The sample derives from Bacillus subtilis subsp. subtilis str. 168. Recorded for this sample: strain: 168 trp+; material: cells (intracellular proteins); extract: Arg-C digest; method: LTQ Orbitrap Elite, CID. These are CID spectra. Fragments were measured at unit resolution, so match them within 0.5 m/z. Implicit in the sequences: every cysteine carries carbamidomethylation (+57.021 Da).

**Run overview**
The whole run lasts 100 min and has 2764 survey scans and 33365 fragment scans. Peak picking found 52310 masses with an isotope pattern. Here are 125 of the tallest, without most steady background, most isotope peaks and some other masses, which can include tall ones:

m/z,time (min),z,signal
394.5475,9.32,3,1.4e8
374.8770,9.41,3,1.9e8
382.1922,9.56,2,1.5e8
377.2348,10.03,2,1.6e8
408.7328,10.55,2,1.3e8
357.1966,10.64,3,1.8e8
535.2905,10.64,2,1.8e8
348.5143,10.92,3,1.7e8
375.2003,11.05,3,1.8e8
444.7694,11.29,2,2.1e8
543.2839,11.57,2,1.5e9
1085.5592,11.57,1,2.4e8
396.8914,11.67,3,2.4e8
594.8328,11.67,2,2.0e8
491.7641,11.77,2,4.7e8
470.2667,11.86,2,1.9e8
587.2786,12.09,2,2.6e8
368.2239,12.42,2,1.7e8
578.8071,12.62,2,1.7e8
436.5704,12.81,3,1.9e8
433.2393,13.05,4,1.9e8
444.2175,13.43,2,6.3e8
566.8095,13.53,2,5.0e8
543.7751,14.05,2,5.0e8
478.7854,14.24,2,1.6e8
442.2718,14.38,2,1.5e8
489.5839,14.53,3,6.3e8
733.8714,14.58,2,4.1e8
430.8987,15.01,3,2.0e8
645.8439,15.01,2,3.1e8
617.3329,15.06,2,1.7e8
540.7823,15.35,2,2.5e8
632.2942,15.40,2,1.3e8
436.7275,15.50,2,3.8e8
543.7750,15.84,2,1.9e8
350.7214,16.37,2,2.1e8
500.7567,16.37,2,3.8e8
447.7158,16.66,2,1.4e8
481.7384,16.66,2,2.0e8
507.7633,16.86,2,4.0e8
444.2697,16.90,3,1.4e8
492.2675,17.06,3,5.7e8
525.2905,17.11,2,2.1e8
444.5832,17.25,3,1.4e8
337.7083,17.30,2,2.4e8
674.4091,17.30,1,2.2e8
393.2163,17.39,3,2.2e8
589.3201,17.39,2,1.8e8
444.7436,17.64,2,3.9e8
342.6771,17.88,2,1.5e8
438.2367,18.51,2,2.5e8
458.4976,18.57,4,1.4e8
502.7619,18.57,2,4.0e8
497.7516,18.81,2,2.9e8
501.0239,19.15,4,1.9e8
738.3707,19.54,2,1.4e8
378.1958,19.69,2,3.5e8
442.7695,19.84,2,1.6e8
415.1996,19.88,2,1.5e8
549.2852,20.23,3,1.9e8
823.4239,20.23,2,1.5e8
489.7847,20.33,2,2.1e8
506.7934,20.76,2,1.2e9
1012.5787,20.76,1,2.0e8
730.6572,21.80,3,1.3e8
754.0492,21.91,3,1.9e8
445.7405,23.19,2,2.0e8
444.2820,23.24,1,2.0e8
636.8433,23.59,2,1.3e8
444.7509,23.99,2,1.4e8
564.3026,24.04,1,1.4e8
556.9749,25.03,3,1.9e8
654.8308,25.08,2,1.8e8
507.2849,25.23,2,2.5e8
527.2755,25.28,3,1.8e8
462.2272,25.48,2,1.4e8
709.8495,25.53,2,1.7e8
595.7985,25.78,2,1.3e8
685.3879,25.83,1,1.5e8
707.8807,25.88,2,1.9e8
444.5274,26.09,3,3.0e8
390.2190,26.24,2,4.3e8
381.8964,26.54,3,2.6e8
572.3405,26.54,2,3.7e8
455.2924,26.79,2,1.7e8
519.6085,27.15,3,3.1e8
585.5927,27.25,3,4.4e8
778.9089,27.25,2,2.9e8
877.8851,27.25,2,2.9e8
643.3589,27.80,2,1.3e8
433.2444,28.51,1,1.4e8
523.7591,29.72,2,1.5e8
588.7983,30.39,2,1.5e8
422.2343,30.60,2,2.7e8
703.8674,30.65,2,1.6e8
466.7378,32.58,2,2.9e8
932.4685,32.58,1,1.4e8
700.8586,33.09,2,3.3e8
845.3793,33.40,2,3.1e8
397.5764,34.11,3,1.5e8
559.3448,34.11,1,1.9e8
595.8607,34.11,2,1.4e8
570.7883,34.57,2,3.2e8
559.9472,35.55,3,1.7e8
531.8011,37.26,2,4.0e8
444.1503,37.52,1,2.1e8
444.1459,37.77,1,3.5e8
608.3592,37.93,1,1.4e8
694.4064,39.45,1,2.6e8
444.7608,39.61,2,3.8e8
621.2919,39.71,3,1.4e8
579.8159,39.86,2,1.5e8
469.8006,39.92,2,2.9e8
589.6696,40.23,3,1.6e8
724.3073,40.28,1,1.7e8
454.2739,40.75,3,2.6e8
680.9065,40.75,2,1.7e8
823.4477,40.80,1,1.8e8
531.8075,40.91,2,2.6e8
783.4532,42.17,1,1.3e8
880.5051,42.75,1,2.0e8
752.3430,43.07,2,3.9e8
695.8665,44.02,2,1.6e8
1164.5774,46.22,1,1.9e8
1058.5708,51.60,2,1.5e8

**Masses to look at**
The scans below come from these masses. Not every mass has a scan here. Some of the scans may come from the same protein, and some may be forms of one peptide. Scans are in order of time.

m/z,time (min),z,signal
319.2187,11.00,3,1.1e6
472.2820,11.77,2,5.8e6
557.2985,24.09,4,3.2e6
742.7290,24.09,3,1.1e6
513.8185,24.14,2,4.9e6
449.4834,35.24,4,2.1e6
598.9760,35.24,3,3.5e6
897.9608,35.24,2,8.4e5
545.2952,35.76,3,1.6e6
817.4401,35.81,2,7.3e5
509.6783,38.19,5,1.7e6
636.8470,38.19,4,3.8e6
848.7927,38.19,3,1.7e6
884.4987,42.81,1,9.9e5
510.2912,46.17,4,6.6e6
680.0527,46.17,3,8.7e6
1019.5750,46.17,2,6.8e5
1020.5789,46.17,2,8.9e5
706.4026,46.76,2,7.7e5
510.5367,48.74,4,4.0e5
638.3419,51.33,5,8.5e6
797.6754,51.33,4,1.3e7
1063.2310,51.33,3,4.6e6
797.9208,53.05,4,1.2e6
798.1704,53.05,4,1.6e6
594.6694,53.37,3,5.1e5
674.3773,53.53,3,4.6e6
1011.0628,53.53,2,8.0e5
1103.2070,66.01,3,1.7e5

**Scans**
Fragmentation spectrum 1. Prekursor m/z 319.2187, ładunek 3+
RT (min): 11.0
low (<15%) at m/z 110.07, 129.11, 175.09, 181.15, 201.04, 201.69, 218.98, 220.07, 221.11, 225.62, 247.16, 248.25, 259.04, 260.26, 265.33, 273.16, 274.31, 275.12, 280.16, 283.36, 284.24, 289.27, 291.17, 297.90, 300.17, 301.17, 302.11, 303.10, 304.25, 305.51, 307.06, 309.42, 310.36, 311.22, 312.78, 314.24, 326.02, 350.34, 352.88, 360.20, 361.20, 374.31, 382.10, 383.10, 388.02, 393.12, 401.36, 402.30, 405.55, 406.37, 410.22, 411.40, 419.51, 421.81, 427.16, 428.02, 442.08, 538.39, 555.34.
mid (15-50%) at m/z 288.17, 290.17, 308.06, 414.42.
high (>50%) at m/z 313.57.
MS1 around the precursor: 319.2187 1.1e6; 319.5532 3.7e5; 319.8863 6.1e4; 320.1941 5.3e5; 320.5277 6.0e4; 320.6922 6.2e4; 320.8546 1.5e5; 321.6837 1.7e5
Annotated peaks: 129.11 (b2++), 175.09 (y1), 201.04 (y3++), 288.17 (y2), 313.57 (precursor-H2O+++), 314.24 (b3), 401.36 (y3), 402.30 (y3 iso1), 414.42 (y7++), 427.16 (b4), 428.02 (b4 iso1), 555.34 (b5)
Top candidate: KQGIKILR
Probability: 90%
From: Protein AroA(G) (aroA, P39912)

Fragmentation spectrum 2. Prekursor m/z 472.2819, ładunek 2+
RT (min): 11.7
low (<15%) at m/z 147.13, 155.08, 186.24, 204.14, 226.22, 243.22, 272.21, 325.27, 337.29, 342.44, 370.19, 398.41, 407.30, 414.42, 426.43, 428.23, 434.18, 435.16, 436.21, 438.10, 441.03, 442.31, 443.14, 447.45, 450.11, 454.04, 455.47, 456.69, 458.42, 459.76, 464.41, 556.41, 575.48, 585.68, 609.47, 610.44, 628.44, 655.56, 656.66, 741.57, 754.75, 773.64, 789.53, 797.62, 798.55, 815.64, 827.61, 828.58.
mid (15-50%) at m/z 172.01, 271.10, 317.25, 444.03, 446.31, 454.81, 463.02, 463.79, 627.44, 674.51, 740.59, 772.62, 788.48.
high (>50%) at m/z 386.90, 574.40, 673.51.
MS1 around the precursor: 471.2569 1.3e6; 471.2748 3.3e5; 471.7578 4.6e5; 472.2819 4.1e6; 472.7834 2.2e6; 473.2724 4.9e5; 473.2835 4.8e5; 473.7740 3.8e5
Annotated peaks: 147.13 (y1), 155.08 (b2-NH3), 172.01 (b2), 186.24 (y2-H2O), 204.14 (y2), 243.22 (a3), 271.10 (b3), 317.25 (y3), 337.29 (y6++), 370.19 (b4), 386.90 (y7++), 428.23 (y4-H2O), 444.03 (y8++), 446.31 (y4), 447.45 (y4 iso1), 463.02 (precursor-H2O++), 556.41 (y5-H2O), 574.40 (y5), 575.48 (y5 iso1), 609.47 (b6-H2O), 610.44 (b6-NH3), 627.44 (b6), 628.44 (b6 iso1), 673.51 (y6), 674.51 (y6 iso1), 740.59 (b7), 741.57 (b7 iso1), 772.62 (y7), 773.64 (y7 iso1), 797.62 (b8), 798.55 (b8 iso1)
Top candidate: GNVVKEIGK
Probability: 99%
From: Protein AroA(G) (aroA, P39912)

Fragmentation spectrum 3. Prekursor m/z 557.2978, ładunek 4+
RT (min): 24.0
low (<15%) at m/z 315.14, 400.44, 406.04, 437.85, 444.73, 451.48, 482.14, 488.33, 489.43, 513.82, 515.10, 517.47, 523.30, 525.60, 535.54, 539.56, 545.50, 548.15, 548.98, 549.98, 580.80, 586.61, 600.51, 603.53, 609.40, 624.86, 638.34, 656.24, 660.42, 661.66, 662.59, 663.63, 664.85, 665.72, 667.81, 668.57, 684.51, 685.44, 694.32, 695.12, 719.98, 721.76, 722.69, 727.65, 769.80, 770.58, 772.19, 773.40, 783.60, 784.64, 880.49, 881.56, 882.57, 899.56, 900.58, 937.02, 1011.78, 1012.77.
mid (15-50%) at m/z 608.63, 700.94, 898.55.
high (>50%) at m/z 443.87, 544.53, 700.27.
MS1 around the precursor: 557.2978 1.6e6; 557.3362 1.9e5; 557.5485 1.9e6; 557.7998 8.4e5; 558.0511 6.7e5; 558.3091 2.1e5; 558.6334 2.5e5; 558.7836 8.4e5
Annotated peaks: 406.04 (y11+++), 443.87 (y12+++), 488.33 (y4), 489.43 (y4 iso1), 544.53 (y10++), 608.63 (y11++), 660.42 (y6), 684.51 (b6), 685.44 (b6 iso1), 700.27 (y19+++), 722.69 (y13++), 727.65 (b13++), 772.19 (y14++), 783.60 (b7), 880.49 (b8-H2O), 881.56 (b8-NH3), 882.57 (b8-NH3 iso1), 898.55 (b8), 899.56 (b8 iso1)
Top candidate: KPEDTIVDIKGEKIGDGQQR
Probability: 99%
From: Protein AroA(G) (aroA, P39912)

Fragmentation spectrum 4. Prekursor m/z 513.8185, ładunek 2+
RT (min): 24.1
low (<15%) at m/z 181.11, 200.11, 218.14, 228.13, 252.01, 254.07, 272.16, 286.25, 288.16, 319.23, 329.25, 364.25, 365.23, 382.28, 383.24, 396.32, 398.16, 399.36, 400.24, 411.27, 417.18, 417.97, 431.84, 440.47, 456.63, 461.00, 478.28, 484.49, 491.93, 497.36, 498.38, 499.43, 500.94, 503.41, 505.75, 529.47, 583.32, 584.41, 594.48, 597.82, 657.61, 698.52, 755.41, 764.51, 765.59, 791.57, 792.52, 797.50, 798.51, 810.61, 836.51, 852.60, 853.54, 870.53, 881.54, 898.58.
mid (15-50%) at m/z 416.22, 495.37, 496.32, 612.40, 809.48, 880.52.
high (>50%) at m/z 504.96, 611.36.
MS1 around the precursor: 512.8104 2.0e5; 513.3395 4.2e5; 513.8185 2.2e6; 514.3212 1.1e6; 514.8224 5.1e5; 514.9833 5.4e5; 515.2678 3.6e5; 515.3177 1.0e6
Annotated peaks: 218.14 (y2), 254.07 (b2-H2O), 272.16 (b2), 319.23 (y3), 398.16 (y4-H2O), 399.36 (y4-H2O iso1), 416.22 (y4), 417.18 (y4 iso1), 498.38 (b4), 499.43 (b4 iso1), 504.96 (precursor-H2O++), 611.36 (b5), 612.40 (b5 iso1), 755.41 (y7), 791.57 (b7-H2O), 809.48 (b7), 810.61 (b7 iso1), 870.53 (y8), 880.52 (b8), 881.54 (b8 iso1)
Top candidate: RDLLLPTAK
Probability: 99%
From: Protein AroA(G) (aroA, P39912)

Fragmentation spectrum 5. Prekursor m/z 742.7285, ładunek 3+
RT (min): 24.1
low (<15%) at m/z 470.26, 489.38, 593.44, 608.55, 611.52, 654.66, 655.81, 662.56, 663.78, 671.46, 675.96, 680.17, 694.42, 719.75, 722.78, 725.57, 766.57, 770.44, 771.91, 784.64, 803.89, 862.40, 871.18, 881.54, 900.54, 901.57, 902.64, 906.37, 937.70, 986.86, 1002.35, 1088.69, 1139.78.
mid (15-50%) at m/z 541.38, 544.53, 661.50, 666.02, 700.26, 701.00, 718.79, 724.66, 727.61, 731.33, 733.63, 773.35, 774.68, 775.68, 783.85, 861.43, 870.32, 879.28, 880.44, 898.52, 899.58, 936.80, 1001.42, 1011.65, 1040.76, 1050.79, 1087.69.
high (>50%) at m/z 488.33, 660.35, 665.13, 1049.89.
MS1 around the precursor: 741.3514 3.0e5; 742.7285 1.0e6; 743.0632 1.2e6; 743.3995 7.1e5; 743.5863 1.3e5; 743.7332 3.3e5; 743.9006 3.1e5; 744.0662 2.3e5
The same neutral mass as scan 3, in a different charge state and at about the same time. The peaks in common include scan 3's b13++, y4, y6, y10++, y11++, y13++, y14++ and y19+++.
Annotated peaks: 488.33 (y4), 489.38 (y4 iso1), 544.53 (y10++), 608.55 (y11++), 660.35 (y6), 661.50 (y6 iso1), 665.13 (y12++), 700.26 (y19+++), 722.78 (y13++), 727.61 (b13++), 771.91 (y14++), 773.35 (y7), 870.32 (b16++), 879.28 (y16++), 898.52 (b8 or b17++), 901.57 (y8), 902.64 (y8 iso1), 936.80 (y17++), 1001.42 (y18++), 1011.65 (b9), 1049.89 (y19++), 1087.69 (y10), 1088.69 (y10 iso1), 1139.78 (b10)
Top candidate: KPEDTIVDIKGEKIGDGQQR
Probability: 99%
From: Protein AroA(G) (aroA, P39912)

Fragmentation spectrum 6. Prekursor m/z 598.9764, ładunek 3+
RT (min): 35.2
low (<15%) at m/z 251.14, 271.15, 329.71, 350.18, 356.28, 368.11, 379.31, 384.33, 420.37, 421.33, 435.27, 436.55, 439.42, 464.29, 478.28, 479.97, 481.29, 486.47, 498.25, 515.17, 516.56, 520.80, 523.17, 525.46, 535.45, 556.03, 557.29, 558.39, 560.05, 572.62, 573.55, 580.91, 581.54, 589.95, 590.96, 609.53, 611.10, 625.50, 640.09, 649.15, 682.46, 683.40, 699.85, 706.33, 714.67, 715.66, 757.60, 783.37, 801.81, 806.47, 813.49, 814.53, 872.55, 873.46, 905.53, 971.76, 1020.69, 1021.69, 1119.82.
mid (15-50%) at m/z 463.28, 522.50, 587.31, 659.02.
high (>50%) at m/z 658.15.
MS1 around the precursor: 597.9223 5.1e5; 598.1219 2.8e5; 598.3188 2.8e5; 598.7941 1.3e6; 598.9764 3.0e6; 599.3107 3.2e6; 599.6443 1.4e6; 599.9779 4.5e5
Annotated peaks: 350.18 (b3-H2O), 368.11 (b3), 379.31 (y7++), 420.37 (y4), 421.33 (y4 iso1), 463.28 (b4-H2O), 464.29 (b4-H2O iso1), 481.29 (b4), 522.50 (y14+++), 557.29 (y5), 558.39 (y5 iso1), 560.05 (y10++), 658.15 (y12++ or y6), 714.67 (y13++), 872.55 (y8), 873.46 (y8 iso1)
Top candidate: ETHLPVFVDVTHSTGR
Probability: 99%
From: Protein AroA(G) (aroA, P39912)

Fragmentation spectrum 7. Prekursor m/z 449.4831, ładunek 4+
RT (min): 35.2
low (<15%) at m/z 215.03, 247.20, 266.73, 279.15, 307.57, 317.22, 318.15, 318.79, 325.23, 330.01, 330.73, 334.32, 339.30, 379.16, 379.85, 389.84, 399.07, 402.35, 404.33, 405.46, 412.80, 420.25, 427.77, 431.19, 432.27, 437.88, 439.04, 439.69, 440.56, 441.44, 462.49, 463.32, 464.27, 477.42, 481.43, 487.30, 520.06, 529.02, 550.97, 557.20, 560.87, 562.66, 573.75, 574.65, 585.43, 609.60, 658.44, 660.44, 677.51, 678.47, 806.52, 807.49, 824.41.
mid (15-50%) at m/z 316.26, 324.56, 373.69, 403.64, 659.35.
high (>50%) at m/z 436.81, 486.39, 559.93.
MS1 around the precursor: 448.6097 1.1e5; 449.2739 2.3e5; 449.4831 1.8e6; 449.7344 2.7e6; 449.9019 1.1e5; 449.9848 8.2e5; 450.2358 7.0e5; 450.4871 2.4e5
Annotated peaks: 279.15 (y5++), 324.56 (y9+++), 330.01 (y6++), 339.30 (b6++), 373.69 (y10+++), 412.80 (b7++), 436.81 (y8++), 462.49 (b8++), 486.39 (y9++), 520.06 (b9++), 559.93 (y10++), 659.35 (b6-H2O), 660.44 (b6-H2O iso1), 677.51 (b6), 678.47 (b6 iso1), 806.52 (b7-H2O), 807.49 (b7-H2O iso1), 824.41 (b7)
Top candidate: ETHLPVFVDVTHSTGR
Probability: 99%
From: Protein AroA(G) (aroA, P39912)

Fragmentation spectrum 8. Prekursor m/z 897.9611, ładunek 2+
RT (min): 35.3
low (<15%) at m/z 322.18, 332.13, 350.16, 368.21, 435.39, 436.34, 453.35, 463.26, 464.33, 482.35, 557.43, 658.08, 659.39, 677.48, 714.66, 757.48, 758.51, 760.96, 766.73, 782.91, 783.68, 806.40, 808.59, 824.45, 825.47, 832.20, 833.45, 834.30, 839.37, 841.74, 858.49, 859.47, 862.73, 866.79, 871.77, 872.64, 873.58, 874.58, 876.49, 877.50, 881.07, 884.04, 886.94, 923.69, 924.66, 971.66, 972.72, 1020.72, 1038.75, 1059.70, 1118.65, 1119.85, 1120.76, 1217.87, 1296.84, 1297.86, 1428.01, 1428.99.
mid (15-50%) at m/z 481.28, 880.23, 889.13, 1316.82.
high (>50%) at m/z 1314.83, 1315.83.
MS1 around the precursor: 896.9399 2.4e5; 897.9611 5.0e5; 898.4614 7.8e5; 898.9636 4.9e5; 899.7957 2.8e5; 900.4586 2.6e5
The same neutral mass as scan 6, in a different charge state and at about the same time. The peaks in common include that scan's b3, b4, y5, y8 and y13++.
Annotated peaks: 350.16 (b3-H2O), 368.21 (b3), 453.35 (a4), 463.26 (b4-H2O), 464.33 (b4-H2O iso1), 481.28 (b4), 482.35 (b4 iso1), 557.43 (y5), 658.08 (y12++), 659.39 (b6-H2O), 677.48 (b6), 714.66 (y13++), 757.48 (y7), 758.51 (y7 iso1), 806.40 (b7-H2O), 824.45 (b7), 872.64 (y8), 873.58 (y8 iso1), 889.13 (precursor-H2O++), 923.69 (b8), 971.66 (y9), 972.72 (y9 iso1), 1020.72 (b9-H2O), 1038.75 (b9), 1118.65 (y10), 1119.85 (b10-H2O), 1120.76 (b10-H2O iso1), 1217.87 (y11), 1296.84 (y12-H2O), 1297.86 (y12-NH3), 1314.83 (y12), 1315.83 (y12 iso1), 1428.01 (y13), 1428.99 (y13 iso1)
Top candidate: ETHLPVFVDVTHSTGR
Probability: 99%
From: Protein AroA(G) (aroA, P39912)

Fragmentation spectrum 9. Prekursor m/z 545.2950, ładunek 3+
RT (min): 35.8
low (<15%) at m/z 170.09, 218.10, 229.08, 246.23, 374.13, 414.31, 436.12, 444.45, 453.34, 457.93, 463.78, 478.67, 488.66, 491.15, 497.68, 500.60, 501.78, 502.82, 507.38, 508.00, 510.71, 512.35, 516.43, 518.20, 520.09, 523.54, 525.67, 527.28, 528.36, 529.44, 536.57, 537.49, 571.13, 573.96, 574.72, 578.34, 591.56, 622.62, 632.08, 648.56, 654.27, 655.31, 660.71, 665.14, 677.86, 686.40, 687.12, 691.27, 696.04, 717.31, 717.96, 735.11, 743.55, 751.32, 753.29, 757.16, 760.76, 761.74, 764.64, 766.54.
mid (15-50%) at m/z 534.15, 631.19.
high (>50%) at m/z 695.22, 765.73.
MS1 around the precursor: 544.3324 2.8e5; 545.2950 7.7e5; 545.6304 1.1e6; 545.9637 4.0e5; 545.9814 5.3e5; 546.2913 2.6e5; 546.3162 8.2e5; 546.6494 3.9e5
Annotated peaks: 218.10 (a2), 500.60 (y10++), 507.38 (y14+++), 573.96 (y11++), 631.19 (y12++ or b11++), 695.22 (y13++ or b13++)
Top candidate: NMQNFELLKAAGAVK
Probability: 99%
From: Protein AroA(G) (aroA, P39912)

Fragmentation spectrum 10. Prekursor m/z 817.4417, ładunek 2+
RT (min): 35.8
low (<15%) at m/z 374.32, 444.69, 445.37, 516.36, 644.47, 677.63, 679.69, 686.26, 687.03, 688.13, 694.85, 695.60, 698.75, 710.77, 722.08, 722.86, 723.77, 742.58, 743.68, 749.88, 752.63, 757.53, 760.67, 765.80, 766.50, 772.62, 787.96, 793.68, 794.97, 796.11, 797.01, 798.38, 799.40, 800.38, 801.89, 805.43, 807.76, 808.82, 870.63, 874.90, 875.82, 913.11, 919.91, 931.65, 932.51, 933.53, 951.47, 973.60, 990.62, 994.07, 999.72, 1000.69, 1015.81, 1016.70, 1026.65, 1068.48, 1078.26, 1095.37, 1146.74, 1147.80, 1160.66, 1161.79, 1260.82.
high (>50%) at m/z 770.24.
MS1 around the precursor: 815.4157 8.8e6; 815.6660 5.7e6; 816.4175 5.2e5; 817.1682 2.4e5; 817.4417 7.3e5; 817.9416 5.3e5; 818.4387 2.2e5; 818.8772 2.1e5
Annotated peaks: 516.36 (y6), 644.47 (y7), 757.53 (y8), 760.67 (y14++), 870.63 (y9), 999.72 (y10), 1000.69 (y10 iso1), 1146.74 (y11), 1147.80 (y11 iso1)
Top candidate: NMQNFELLKAAGAVK
Probability: 90%
From: Protein AroA(G) (aroA, P39912)

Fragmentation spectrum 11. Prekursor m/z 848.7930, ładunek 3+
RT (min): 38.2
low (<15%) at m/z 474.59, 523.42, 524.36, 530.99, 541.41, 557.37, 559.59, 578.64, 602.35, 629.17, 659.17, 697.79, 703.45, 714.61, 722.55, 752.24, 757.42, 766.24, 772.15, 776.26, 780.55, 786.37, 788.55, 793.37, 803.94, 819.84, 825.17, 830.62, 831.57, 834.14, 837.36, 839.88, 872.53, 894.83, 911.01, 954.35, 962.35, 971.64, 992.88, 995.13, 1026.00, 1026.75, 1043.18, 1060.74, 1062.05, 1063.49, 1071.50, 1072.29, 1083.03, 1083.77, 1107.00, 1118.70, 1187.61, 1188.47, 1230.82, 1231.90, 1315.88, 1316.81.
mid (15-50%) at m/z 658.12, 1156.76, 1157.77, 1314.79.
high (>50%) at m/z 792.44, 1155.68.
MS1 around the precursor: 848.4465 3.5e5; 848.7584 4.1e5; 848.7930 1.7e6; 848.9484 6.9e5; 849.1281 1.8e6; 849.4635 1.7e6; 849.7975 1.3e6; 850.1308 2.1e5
Against scan 8, the neutral mass is about 749.45 Da heavier. The peaks in common include scan 8's y5, y7, y8, y9, y10, y12 and y12++. Moved by the same mass: that scan's b4 to 1230.82 (b11 here).
Annotated peaks: 557.37 (y5), 658.12 (y12++), 757.42 (y7), 766.24 (b21-H2O+++ or b21-NH3+++), 792.44 (y21+++), 872.53 (y8), 971.64 (y9), 1118.70 (y10), 1187.61 (y21++), 1230.82 (b11), 1231.90 (b11 iso1), 1314.79 (y12), 1315.88 (y12 iso1)
Top candidate: AVPILKQETHLPVFVDVTHSTGR
Probability: 99%
From: Protein AroA(G) (aroA, P39912)

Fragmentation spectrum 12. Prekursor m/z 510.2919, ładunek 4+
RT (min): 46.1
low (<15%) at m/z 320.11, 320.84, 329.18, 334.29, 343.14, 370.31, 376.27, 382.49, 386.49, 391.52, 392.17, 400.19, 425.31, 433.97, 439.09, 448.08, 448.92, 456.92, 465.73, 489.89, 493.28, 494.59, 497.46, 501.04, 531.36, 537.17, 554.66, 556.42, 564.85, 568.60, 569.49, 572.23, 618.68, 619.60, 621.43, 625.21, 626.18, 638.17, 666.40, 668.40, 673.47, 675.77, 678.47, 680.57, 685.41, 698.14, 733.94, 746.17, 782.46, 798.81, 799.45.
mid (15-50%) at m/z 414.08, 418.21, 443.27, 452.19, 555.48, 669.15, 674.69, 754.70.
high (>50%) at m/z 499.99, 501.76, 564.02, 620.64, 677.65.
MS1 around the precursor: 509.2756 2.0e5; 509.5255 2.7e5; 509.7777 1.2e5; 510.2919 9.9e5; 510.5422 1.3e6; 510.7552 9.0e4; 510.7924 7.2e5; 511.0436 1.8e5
Annotated peaks: 343.14 (b6++), 414.08 (y10+++), 418.21 (y3), 443.27 (b4), 452.19 (y11+++), 456.92 (b8++), 489.89 (y12+++), 499.99 (y8++), 531.36 (y4), 564.02 (y9++), 572.23 (b5), 620.64 (y10++), 668.40 (b6-NH3 or y11-H2O++), 677.65 (y11++), 685.41 (b6), 754.70 (b13++), 799.45 (b7)
Top candidate: QKADELNLQILKLINER
Probability: 99%
From: Protein AroA(G) (aroA, P39912)

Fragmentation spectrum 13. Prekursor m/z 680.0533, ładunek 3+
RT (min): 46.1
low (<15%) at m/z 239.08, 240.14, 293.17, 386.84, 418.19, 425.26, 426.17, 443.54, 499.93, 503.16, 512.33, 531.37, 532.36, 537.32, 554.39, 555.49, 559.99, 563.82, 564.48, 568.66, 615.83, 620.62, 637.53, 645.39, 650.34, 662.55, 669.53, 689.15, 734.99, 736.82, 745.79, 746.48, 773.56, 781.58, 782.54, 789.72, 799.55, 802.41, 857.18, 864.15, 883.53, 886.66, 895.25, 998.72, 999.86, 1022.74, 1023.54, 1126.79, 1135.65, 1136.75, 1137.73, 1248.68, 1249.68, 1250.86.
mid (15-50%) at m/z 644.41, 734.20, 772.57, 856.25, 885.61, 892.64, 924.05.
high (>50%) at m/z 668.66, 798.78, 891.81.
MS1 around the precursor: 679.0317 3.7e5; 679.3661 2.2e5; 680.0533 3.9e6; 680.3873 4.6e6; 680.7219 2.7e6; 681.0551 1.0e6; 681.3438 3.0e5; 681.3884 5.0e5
Same neutral mass as scan 12, in a different charge state and at about the same time. Shared peaks include scan 12's y3, y4, y8++ and y10++.
Annotated peaks: 386.84 (y6++), 418.19 (y3), 425.26 (b4-H2O), 426.17 (b4-NH3), 499.93 (y8++), 531.37 (y4), 532.36 (y4 iso1), 568.66 (b10-H2O++), 620.62 (y10++), 644.41 (y5), 645.39 (y5 iso1), 668.66 (y11-H2O++), 734.20 (y12++), 745.79 (b13-H2O++), 772.57 (y6), 773.56 (y6 iso1), 798.78 (y13++), 856.25 (y14++), 885.61 (y7), 886.66 (y7 iso1), 891.81 (y15++), 998.72 (y8), 999.86 (y8 iso1), 1126.79 (y9), 1135.65 (b10-H2O)
Top candidate: QKADELNLQILKLINER
Probability: 99%
From: Protein AroA(G) (aroA, P39912)

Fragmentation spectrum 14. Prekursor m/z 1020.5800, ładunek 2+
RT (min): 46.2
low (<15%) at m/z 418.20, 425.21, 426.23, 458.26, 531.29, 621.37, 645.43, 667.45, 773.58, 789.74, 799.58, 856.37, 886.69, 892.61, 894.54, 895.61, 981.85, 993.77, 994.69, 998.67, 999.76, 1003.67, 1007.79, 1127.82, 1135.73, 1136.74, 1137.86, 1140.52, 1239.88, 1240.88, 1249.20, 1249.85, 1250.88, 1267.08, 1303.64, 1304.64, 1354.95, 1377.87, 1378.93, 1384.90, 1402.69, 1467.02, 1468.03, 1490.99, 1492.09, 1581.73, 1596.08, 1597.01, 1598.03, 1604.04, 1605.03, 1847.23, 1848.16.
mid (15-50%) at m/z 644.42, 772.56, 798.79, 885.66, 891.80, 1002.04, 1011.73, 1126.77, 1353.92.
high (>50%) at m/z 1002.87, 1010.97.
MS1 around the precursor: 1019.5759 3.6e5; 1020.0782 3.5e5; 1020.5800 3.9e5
Annotated peaks: 418.20 (y3), 425.21 (b4-H2O), 426.23 (b4-NH3), 531.29 (y4), 644.42 (y5), 645.43 (y5 iso1), 667.45 (b6-H2O), 772.56 (y6), 773.58 (y6 iso1), 798.79 (y13++), 856.37 (y14++), 885.66 (y7), 886.69 (y7 iso1), 891.80 (y15++), 894.54 (b8-H2O), 895.61 (b8-NH3), 998.67 (y8), 999.76 (y8 iso1), 1010.97 (precursor-H2O++), 1126.77 (y9), 1127.82 (y9 iso1), 1135.73 (b10-H2O), 1136.74 (b10-NH3), 1137.86 (b10-NH3 iso1), 1239.88 (y10), 1240.88 (y10 iso1), 1249.85 (b11-NH3), 1250.88 (b11-NH3 iso1), 1353.92 (y11), 1354.95 (y11 iso1), 1377.87 (b12-NH3), 1378.93 (b12-NH3 iso1), 1467.02 (y12), 1468.03 (y12 iso1), 1490.99 (b13-NH3), 1492.09 (b13-NH3 iso1), 1596.08 (y13), 1597.01 (y13 iso1), 1604.04 (b14-NH3), 1605.03 (b14-NH3 iso1), 1847.23 (b16-NH3), 1848.16 (b16-NH3 iso1)
Top candidate: QKADELNLQILKLINER selected as M+2
Probability: 50%
Other contenders: QKADELNLQ(deam)ILKLINER selected as M+1 (confidence 45%)
The extra dalton could be deamidation or an isotope peak.
From: Protein AroA(G) (aroA, P39912)

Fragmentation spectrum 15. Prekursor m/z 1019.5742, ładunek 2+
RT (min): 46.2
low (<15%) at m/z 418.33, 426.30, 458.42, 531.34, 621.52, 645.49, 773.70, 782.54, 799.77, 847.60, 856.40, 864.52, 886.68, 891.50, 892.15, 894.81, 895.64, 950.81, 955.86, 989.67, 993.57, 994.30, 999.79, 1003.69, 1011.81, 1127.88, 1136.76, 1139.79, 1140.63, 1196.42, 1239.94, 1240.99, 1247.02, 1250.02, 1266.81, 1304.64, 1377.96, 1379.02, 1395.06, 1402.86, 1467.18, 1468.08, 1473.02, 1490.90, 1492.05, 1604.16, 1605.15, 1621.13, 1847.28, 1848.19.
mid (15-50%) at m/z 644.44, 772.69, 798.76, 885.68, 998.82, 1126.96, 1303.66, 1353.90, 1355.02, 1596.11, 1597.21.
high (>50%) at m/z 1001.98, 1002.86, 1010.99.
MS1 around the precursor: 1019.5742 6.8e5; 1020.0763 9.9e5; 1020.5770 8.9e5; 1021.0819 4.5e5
Same neutral mass as scan 13, at another charge and at about the same time. Recurring here: scan 13's y5, y6, y7, y8, y9, y13++, y14++ and y15++.
Annotated peaks: 418.33 (y3), 426.30 (b4-NH3), 531.34 (y4), 644.44 (y5), 645.49 (y5 iso1), 772.69 (y6), 773.70 (y6 iso1), 782.54 (b7-NH3), 798.76 (y13++), 856.40 (y14++), 885.68 (y7), 886.68 (y7 iso1), 891.50 (y15++), 894.81 (b8-H2O), 895.64 (b8-NH3), 955.86 (y16++), 998.82 (y8), 999.79 (y8 iso1), 1010.99 (precursor-H2O++), 1126.96 (y9), 1127.88 (y9 iso1), 1136.76 (b10-NH3), 1239.94 (y10), 1240.99 (y10 iso1), 1266.81 (b11), 1353.90 (y11), 1355.02 (y11 iso1), 1377.96 (b12-NH3), 1379.02 (b12-NH3 iso1), 1395.06 (b12), 1467.18 (y12), 1468.08 (y12 iso1), 1490.90 (b13-NH3), 1492.05 (b13-NH3 iso1), 1596.11 (y13), 1597.21 (y13 iso1), 1604.16 (b14-NH3), 1605.15 (b14-NH3 iso1), 1621.13 (b14), 1847.28 (b16-NH3), 1848.19 (b16-NH3 iso1)
Top candidate: QKADELNLQILKLINER
Probability: 99%
From: Protein AroA(G) (aroA, P39912)

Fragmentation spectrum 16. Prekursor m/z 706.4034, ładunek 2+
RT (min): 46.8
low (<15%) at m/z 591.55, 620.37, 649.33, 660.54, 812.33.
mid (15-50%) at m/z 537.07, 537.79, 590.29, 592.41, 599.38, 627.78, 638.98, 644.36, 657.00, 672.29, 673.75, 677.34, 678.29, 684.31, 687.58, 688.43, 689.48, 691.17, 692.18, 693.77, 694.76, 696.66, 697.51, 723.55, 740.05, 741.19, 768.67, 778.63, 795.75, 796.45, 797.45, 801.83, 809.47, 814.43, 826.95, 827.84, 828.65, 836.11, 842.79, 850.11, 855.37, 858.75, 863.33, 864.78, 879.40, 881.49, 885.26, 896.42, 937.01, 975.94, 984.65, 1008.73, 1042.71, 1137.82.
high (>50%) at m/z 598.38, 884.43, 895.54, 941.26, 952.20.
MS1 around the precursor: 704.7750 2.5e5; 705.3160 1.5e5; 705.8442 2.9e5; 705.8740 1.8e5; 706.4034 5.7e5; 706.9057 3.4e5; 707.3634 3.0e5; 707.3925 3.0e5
Annotated peaks: 598.38 (y5), 599.38 (y5 iso1), 644.36 (b6), 768.67 (y7), 796.45 (b8-H2O), 797.45 (b8-H2O iso1), 814.43 (b8), 855.37 (y8)
Top candidate: NTLDISAVPILKQ
Probability: 98%
From: Protein AroA(G) (aroA, P39912)

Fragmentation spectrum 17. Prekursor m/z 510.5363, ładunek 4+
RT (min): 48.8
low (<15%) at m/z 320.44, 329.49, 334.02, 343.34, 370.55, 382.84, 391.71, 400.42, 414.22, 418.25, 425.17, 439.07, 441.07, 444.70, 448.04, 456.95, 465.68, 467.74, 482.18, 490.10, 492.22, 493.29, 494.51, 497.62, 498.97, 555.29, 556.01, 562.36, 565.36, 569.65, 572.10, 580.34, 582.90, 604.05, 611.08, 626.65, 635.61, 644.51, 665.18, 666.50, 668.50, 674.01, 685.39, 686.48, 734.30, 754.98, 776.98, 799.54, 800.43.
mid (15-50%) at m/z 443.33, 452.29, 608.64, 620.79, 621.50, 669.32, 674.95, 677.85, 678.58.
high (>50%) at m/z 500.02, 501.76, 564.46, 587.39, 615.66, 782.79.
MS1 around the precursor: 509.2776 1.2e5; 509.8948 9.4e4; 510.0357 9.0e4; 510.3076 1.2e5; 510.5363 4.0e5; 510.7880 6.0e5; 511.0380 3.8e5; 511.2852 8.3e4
Relative to scan 12, the neutral mass is about 0.98 Da heavier. Recurring here: scan 12's b7, b8++, y3, y8++, y9++, y10++, y11++ and y12+++.
Annotated peaks: 418.25 (y3), 443.33 (b4), 448.04 (b8-H2O++), 456.95 (b8++), 490.10 (y12+++), 500.02 (y8++), 555.29 (b5-NH3 or y9-H2O++), 564.46 (y9++), 620.79 (y10++), 644.51 (y5), 677.85 (y11++), 685.39 (b6), 799.54 (b7), 800.43 (b7 iso1)
Top candidate: QKADELNLQ(deam)ILKLINER
Probability: 90%
Other contenders: QKADELN(deam)LQILKLINER (confidence 5%)
Positional isomers that this scan does not fully resolve.
From: Protein AroA(G) (aroA, P39912)

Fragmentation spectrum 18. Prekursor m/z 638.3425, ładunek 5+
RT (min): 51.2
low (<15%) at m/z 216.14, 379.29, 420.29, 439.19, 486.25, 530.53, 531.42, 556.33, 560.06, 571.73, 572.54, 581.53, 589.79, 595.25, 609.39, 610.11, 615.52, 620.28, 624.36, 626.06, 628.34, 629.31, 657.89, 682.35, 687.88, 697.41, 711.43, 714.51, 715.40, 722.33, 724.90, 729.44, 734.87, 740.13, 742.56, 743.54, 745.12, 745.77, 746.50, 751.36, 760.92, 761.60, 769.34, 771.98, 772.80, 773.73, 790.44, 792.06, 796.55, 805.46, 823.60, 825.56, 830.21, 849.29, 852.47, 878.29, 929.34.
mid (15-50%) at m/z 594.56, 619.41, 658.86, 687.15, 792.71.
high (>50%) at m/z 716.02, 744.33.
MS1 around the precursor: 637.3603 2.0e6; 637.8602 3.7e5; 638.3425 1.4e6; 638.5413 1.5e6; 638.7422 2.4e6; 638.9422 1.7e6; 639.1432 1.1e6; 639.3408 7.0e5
Annotated peaks: 216.14 (b2), 657.89 (y12++ or b18+++), 792.06 (y21+++), 878.29 (y24+++ or b24+++)
Top candidate: NTLDISAVPILKQETHLPVFVDVTHSTGR
Probability: 98%
From: Protein AroA(G) (aroA, P39912)

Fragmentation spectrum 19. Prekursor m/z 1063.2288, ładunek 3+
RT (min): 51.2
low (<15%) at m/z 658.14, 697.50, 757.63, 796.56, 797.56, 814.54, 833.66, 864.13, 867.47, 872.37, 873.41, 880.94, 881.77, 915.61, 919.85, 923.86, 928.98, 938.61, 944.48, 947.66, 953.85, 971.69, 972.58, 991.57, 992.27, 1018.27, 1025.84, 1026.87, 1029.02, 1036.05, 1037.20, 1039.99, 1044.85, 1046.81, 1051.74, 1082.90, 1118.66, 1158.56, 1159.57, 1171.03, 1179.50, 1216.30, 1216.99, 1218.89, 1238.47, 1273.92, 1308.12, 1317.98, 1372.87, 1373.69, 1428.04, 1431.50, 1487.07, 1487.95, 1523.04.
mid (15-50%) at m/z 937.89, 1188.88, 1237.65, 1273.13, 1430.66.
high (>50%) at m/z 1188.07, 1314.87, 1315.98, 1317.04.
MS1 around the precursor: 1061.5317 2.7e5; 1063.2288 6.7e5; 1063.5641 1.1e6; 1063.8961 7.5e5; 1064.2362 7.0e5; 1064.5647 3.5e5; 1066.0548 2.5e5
Compared with scan 11, this peptide measures about 643.31 Da heavier. Recurring here: scan 11's y8, y10, y12 and y21++.
Annotated peaks: 814.54 (b8), 872.37 (y8), 873.41 (y8 iso1), 880.94 (b16++), 923.86 (b25+++), 928.98 (b17-NH3++ or b17-H2O++), 937.89 (b17++), 991.57 (y27+++), 1118.66 (y10), 1188.07 (y21++), 1216.30 (b22++), 1237.65 (y22++ or a12), 1273.13 (y23++), 1314.87 (y12), 1315.98 (y12 iso1), 1372.87 (y25++), 1430.66 (y26++)
Top candidate: NTLDISAVPILKQETHLPVFVDVTHSTGR
Probability: 99%
From: Protein AroA(G) (aroA, P39912)

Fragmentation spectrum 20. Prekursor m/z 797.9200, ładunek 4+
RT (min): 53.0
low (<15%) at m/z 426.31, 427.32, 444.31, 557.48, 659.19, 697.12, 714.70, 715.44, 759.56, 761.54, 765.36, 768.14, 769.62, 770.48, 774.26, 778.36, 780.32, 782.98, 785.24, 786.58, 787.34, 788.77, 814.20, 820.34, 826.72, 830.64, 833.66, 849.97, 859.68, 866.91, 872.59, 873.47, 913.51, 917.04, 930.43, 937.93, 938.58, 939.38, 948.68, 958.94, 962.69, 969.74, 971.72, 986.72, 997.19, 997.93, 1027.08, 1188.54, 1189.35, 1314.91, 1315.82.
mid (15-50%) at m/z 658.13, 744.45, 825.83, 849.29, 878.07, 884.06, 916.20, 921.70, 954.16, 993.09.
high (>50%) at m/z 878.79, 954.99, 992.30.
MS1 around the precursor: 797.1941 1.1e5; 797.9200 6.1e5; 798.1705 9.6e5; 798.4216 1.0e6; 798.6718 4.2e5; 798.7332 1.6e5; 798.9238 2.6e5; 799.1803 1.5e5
Annotated peaks: 426.31 (b4-H2O), 444.31 (b4), 658.13 (y12++ or b18+++), 715.44 (b7), 774.26 (y14-H2O++), 825.83 (y22+++), 833.66 (y15++), 849.29 (y23+++), 916.20 (y25+++), 962.69 (y17++), 971.72 (y9), 992.30 (y27+++), 1188.54 (y21++), 1314.91 (y12), 1315.82 (y12 iso1)
Top candidate: NTLDISAVPILKQ(deam)ETHLPVFVDVTHSTGR
Probability: 80%
Other contenders: NTLDISAVPILKQETHLPVFVDVTHSTGR selected as M+1 (confidence 10%)
The extra dalton could be deamidation or an isotope peak.
From: Protein AroA(G) (aroA, P39912)

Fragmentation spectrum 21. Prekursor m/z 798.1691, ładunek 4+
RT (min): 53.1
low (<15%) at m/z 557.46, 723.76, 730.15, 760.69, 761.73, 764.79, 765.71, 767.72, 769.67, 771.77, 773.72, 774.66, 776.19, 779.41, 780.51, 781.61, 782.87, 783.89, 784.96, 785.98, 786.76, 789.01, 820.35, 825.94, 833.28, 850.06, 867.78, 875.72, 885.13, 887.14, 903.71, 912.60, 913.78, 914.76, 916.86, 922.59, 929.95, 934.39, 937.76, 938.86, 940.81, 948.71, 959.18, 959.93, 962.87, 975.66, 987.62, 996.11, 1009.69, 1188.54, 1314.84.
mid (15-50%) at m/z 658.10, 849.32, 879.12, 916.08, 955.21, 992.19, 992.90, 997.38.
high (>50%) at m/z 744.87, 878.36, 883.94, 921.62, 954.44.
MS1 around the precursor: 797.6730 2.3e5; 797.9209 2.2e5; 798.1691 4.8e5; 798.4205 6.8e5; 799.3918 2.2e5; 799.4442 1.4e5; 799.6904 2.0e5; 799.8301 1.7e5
Annotated peaks: 782.87 (y14++), 878.36 (b24+++), 912.60 (b9), 913.78 (b9 iso1)
Top candidate: N(deam)TLDISAVPILKQETHLPVFVDVTHSTGR selected as M+1
Probability: 30%
Other contenders: NTLDISAVPILKQ(deam)ETHLPVFVDVTHSTGR selected as M+1 (confidence 10%); N(deam)TLDISAVPILKQ(deam)ETHLPVFVDVTHSTGR (confidence 10%)
The extra dalton could be deamidation or an isotope peak.
From: Protein AroA(G) (aroA, P39912), if the peptide is right

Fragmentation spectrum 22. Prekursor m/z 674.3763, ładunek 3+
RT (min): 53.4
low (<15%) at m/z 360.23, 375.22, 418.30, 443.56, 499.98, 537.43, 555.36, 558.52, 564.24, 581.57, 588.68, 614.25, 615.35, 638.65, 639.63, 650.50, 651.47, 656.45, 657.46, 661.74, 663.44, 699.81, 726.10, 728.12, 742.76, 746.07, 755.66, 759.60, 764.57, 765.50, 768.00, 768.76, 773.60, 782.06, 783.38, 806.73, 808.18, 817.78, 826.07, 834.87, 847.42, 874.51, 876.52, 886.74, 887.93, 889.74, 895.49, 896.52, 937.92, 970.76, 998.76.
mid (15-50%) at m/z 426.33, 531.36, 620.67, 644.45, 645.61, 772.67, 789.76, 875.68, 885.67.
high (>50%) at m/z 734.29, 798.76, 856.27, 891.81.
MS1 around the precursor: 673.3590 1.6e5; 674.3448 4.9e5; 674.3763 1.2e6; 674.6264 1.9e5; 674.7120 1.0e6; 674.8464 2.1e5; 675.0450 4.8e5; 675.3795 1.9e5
Compared with scan 15, the neutral mass is about 17.03 Da lighter. Recurring here: scan 15's y4, y5, y6, y7, y8, y13++, y14++ and y15++.
Annotated peaks: 418.30 (y3), 426.33 (b4), 499.98 (y8++), 531.36 (y4), 555.36 (b5), 564.24 (y9++), 620.67 (y10++), 644.45 (y5), 645.61 (y5 iso1), 650.50 (b6-H2O), 734.29 (y12++), 746.07 (b13++), 772.67 (y6), 773.60 (y6 iso1), 789.76 (y13-H2O++), 798.76 (y13++), 856.27 (y14++), 885.67 (y7), 886.74 (y7 iso1), 891.81 (y15++), 895.49 (b8), 998.76 (y8)
Top candidate: (pyro)-QKADELNLQILKLINER
Probability: 99%
From: Protein AroA(G) (aroA, P39912)

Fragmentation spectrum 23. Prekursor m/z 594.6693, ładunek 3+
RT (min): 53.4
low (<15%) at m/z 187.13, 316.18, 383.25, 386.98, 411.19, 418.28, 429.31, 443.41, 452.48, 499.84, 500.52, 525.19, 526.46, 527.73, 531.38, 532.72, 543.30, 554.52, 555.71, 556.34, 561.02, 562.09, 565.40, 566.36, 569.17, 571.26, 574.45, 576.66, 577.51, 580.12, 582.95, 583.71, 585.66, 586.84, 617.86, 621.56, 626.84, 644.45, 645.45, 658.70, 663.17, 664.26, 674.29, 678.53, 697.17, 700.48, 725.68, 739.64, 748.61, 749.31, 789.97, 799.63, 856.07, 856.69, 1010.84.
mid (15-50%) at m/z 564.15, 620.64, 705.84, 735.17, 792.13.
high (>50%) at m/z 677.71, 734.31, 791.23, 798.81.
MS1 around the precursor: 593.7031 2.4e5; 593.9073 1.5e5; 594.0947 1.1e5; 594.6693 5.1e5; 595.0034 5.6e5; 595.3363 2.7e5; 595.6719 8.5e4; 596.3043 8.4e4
Compared with scan 15, the neutral mass is about 256.15 Da lighter. Shared peaks include that scan's y3, y4, y5, y13++ and y14++.
Annotated peaks: 187.13 (b2), 316.18 (b3), 386.98 (y6++), 418.28 (y3), 429.31 (b4), 443.41 (y7++), 499.84 (y8++), 531.38 (y4), 532.72 (y13+++), 543.30 (b5), 564.15 (y9++), 620.64 (y10++), 644.45 (y5), 645.45 (y5 iso1), 677.71 (y11++), 734.31 (y12++), 798.81 (y13++), 856.07 (y14++)
Top candidate: ADELNLQILKLINER
Probability: 99%
From: Protein AroA(G) (aroA, P39912)

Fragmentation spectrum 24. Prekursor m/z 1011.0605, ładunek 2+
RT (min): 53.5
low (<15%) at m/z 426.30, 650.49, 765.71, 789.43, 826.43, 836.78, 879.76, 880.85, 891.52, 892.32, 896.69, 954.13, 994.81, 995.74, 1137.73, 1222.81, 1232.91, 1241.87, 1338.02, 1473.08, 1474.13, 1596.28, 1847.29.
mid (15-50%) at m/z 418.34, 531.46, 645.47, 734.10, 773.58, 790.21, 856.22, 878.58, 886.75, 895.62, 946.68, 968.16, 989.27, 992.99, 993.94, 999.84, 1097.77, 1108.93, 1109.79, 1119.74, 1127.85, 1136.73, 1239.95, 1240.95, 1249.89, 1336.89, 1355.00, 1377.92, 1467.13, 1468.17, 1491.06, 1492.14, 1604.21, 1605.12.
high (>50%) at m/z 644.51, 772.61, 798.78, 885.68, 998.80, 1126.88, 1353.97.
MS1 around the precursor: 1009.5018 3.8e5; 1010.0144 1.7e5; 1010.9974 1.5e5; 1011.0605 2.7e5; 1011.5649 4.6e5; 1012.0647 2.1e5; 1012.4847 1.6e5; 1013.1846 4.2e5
Same neutral mass as scan 22, at another charge and at about the same time. Recurring here: that scan's y4, y5, y6, y7, y8, y12++, y13++ and y14++.
Annotated peaks: 418.34 (y3), 426.30 (b4), 531.46 (y4), 644.51 (y5), 645.47 (y5 iso1), 650.49 (b6-H2O), 734.10 (y12++), 772.61 (y6), 773.58 (y6 iso1), 798.78 (y13++), 856.22 (y14++), 878.58 (b8-NH3), 879.76 (b8-NH3 iso1), 885.68 (y7), 886.75 (y7 iso1), 895.62 (b8), 896.69 (b8 iso1), 998.80 (y8), 999.84 (y8 iso1), 1119.74 (b10-NH3), 1126.88 (y9), 1127.85 (y9 iso1), 1136.73 (b10), 1137.73 (b10 iso1), 1239.95 (y10), 1240.95 (y10 iso1), 1249.89 (b11), 1353.97 (y11), 1355.00 (y11 iso1), 1377.92 (b12), 1467.13 (y12), 1468.17 (y12 iso1), 1473.08 (b13-H2O), 1474.13 (b13-H2O iso1), 1491.06 (b13), 1492.14 (b13 iso1), 1604.21 (b14), 1605.12 (b14 iso1), 1847.29 (b16)
Top candidate: (pyro)-QKADELNLQILKLINER
Probability: 99%
From: Protein AroA(G) (aroA, P39912)

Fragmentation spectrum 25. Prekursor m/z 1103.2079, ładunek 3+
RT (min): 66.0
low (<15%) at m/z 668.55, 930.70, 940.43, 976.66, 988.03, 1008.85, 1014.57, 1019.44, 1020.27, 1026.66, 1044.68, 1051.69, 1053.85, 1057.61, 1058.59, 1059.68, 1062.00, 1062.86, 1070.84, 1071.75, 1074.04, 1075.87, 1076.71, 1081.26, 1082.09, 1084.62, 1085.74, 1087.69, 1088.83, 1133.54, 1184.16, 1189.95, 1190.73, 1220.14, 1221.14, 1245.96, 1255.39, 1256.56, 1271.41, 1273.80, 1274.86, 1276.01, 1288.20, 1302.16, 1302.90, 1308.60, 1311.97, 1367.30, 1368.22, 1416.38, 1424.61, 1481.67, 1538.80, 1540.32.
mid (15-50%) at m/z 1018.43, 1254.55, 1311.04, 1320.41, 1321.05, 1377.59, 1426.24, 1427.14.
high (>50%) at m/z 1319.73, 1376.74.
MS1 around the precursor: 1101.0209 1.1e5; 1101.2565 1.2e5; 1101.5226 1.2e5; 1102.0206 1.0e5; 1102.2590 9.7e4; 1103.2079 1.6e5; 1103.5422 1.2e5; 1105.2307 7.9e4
Annotated peaks: 1018.43 (y17++), 1059.68 (b19++), 1075.87 (y18++), 1189.95 (y20++), 1254.55 (y21++ or b11-H2O), 1311.04 (y22++), 1481.67 (y25++)
Top candidate: TMLNNIIENNDGPFENSTIQ(deam)HIFKEIFK
Probability: 45%
Other contenders: TMLNNIIENNDGPFEN(deam)STIQHIFKEIFK (confidence 10%); TMLNNIIEN(deam)NDGPFENSTIQHIFKEIFK (confidence 10%); TMLNNIIENN(deam)DGPFENSTIQHIFKEIFK (confidence 10%)
Positional isomers that this scan does not fully resolve.
From: Protein AroA(G) (aroA, P39912), if the peptide is right

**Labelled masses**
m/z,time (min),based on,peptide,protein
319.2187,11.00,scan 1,KQGIKILR,aroA
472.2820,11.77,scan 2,GNVVKEIGK,aroA
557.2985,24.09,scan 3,KPEDTIVDIKGEKIGDGQQR,aroA
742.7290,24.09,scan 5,KPEDTIVDIKGEKIGDGQQR,aroA
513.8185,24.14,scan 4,RDLLLPTAK,aroA
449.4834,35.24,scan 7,ETHLPVFVDVTHSTGR,aroA
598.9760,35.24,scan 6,ETHLPVFVDVTHSTGR,aroA
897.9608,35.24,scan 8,ETHLPVFVDVTHSTGR,aroA
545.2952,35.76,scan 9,NMQNFELLKAAGAVK,aroA
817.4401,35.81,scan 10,NMQNFELLKAAGAVK,aroA
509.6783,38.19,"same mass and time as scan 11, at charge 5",AVPILKQETHLPVFVDVTHSTGR,aroA
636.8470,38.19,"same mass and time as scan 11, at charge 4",AVPILKQETHLPVFVDVTHSTGR,aroA
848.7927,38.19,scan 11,AVPILKQETHLPVFVDVTHSTGR,aroA
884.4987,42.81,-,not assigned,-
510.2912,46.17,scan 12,QKADELNLQILKLINER,aroA
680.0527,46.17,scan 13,QKADELNLQILKLINER,aroA
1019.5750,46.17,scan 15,QKADELNLQILKLINER,aroA
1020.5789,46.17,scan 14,QKADELNLQILKLINER selected as M+2 (uncertain),aroA
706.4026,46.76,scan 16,NTLDISAVPILKQ,aroA
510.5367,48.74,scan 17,QKADELNLQ(deam)ILKLINER (site uncertain),aroA
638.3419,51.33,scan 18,NTLDISAVPILKQETHLPVFVDVTHSTGR,aroA
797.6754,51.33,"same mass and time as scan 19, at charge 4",NTLDISAVPILKQETHLPVFVDVTHSTGR,aroA
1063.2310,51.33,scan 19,NTLDISAVPILKQETHLPVFVDVTHSTGR,aroA
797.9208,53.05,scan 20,NTLDISAVPILKQ(deam)ETHLPVFVDVTHSTGR (uncertain),aroA
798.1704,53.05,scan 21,N(deam)TLDISAVPILKQETHLPVFVDVTHSTGR selected as M+1 (only a guess),"aroA, if the peptide is right"
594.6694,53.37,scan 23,ADELNLQILKLINER,aroA
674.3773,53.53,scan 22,(pyro)-QKADELNLQILKLINER,aroA
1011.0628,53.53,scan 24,(pyro)-QKADELNLQILKLINER,aroA
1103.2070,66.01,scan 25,TMLNNIIENNDGPFENSTIQ(deam)HIFKEIFK (only a guess),"aroA, if the peptide is right"

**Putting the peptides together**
- Scans 1, 2, 3, 4, 5, 6, 7, 8, 9, 10, 11, 12, 13, 14, 15, 16, 17, 18, 19, 20, 22, 23 and 24: 11 peptides of Protein AroA(G) (aroA, P39912). These scans cover residues 11-36, 101-120, 143-150, 211-225 and 272-309 of its 358 residues. Scans 21 and 25 may belong here too.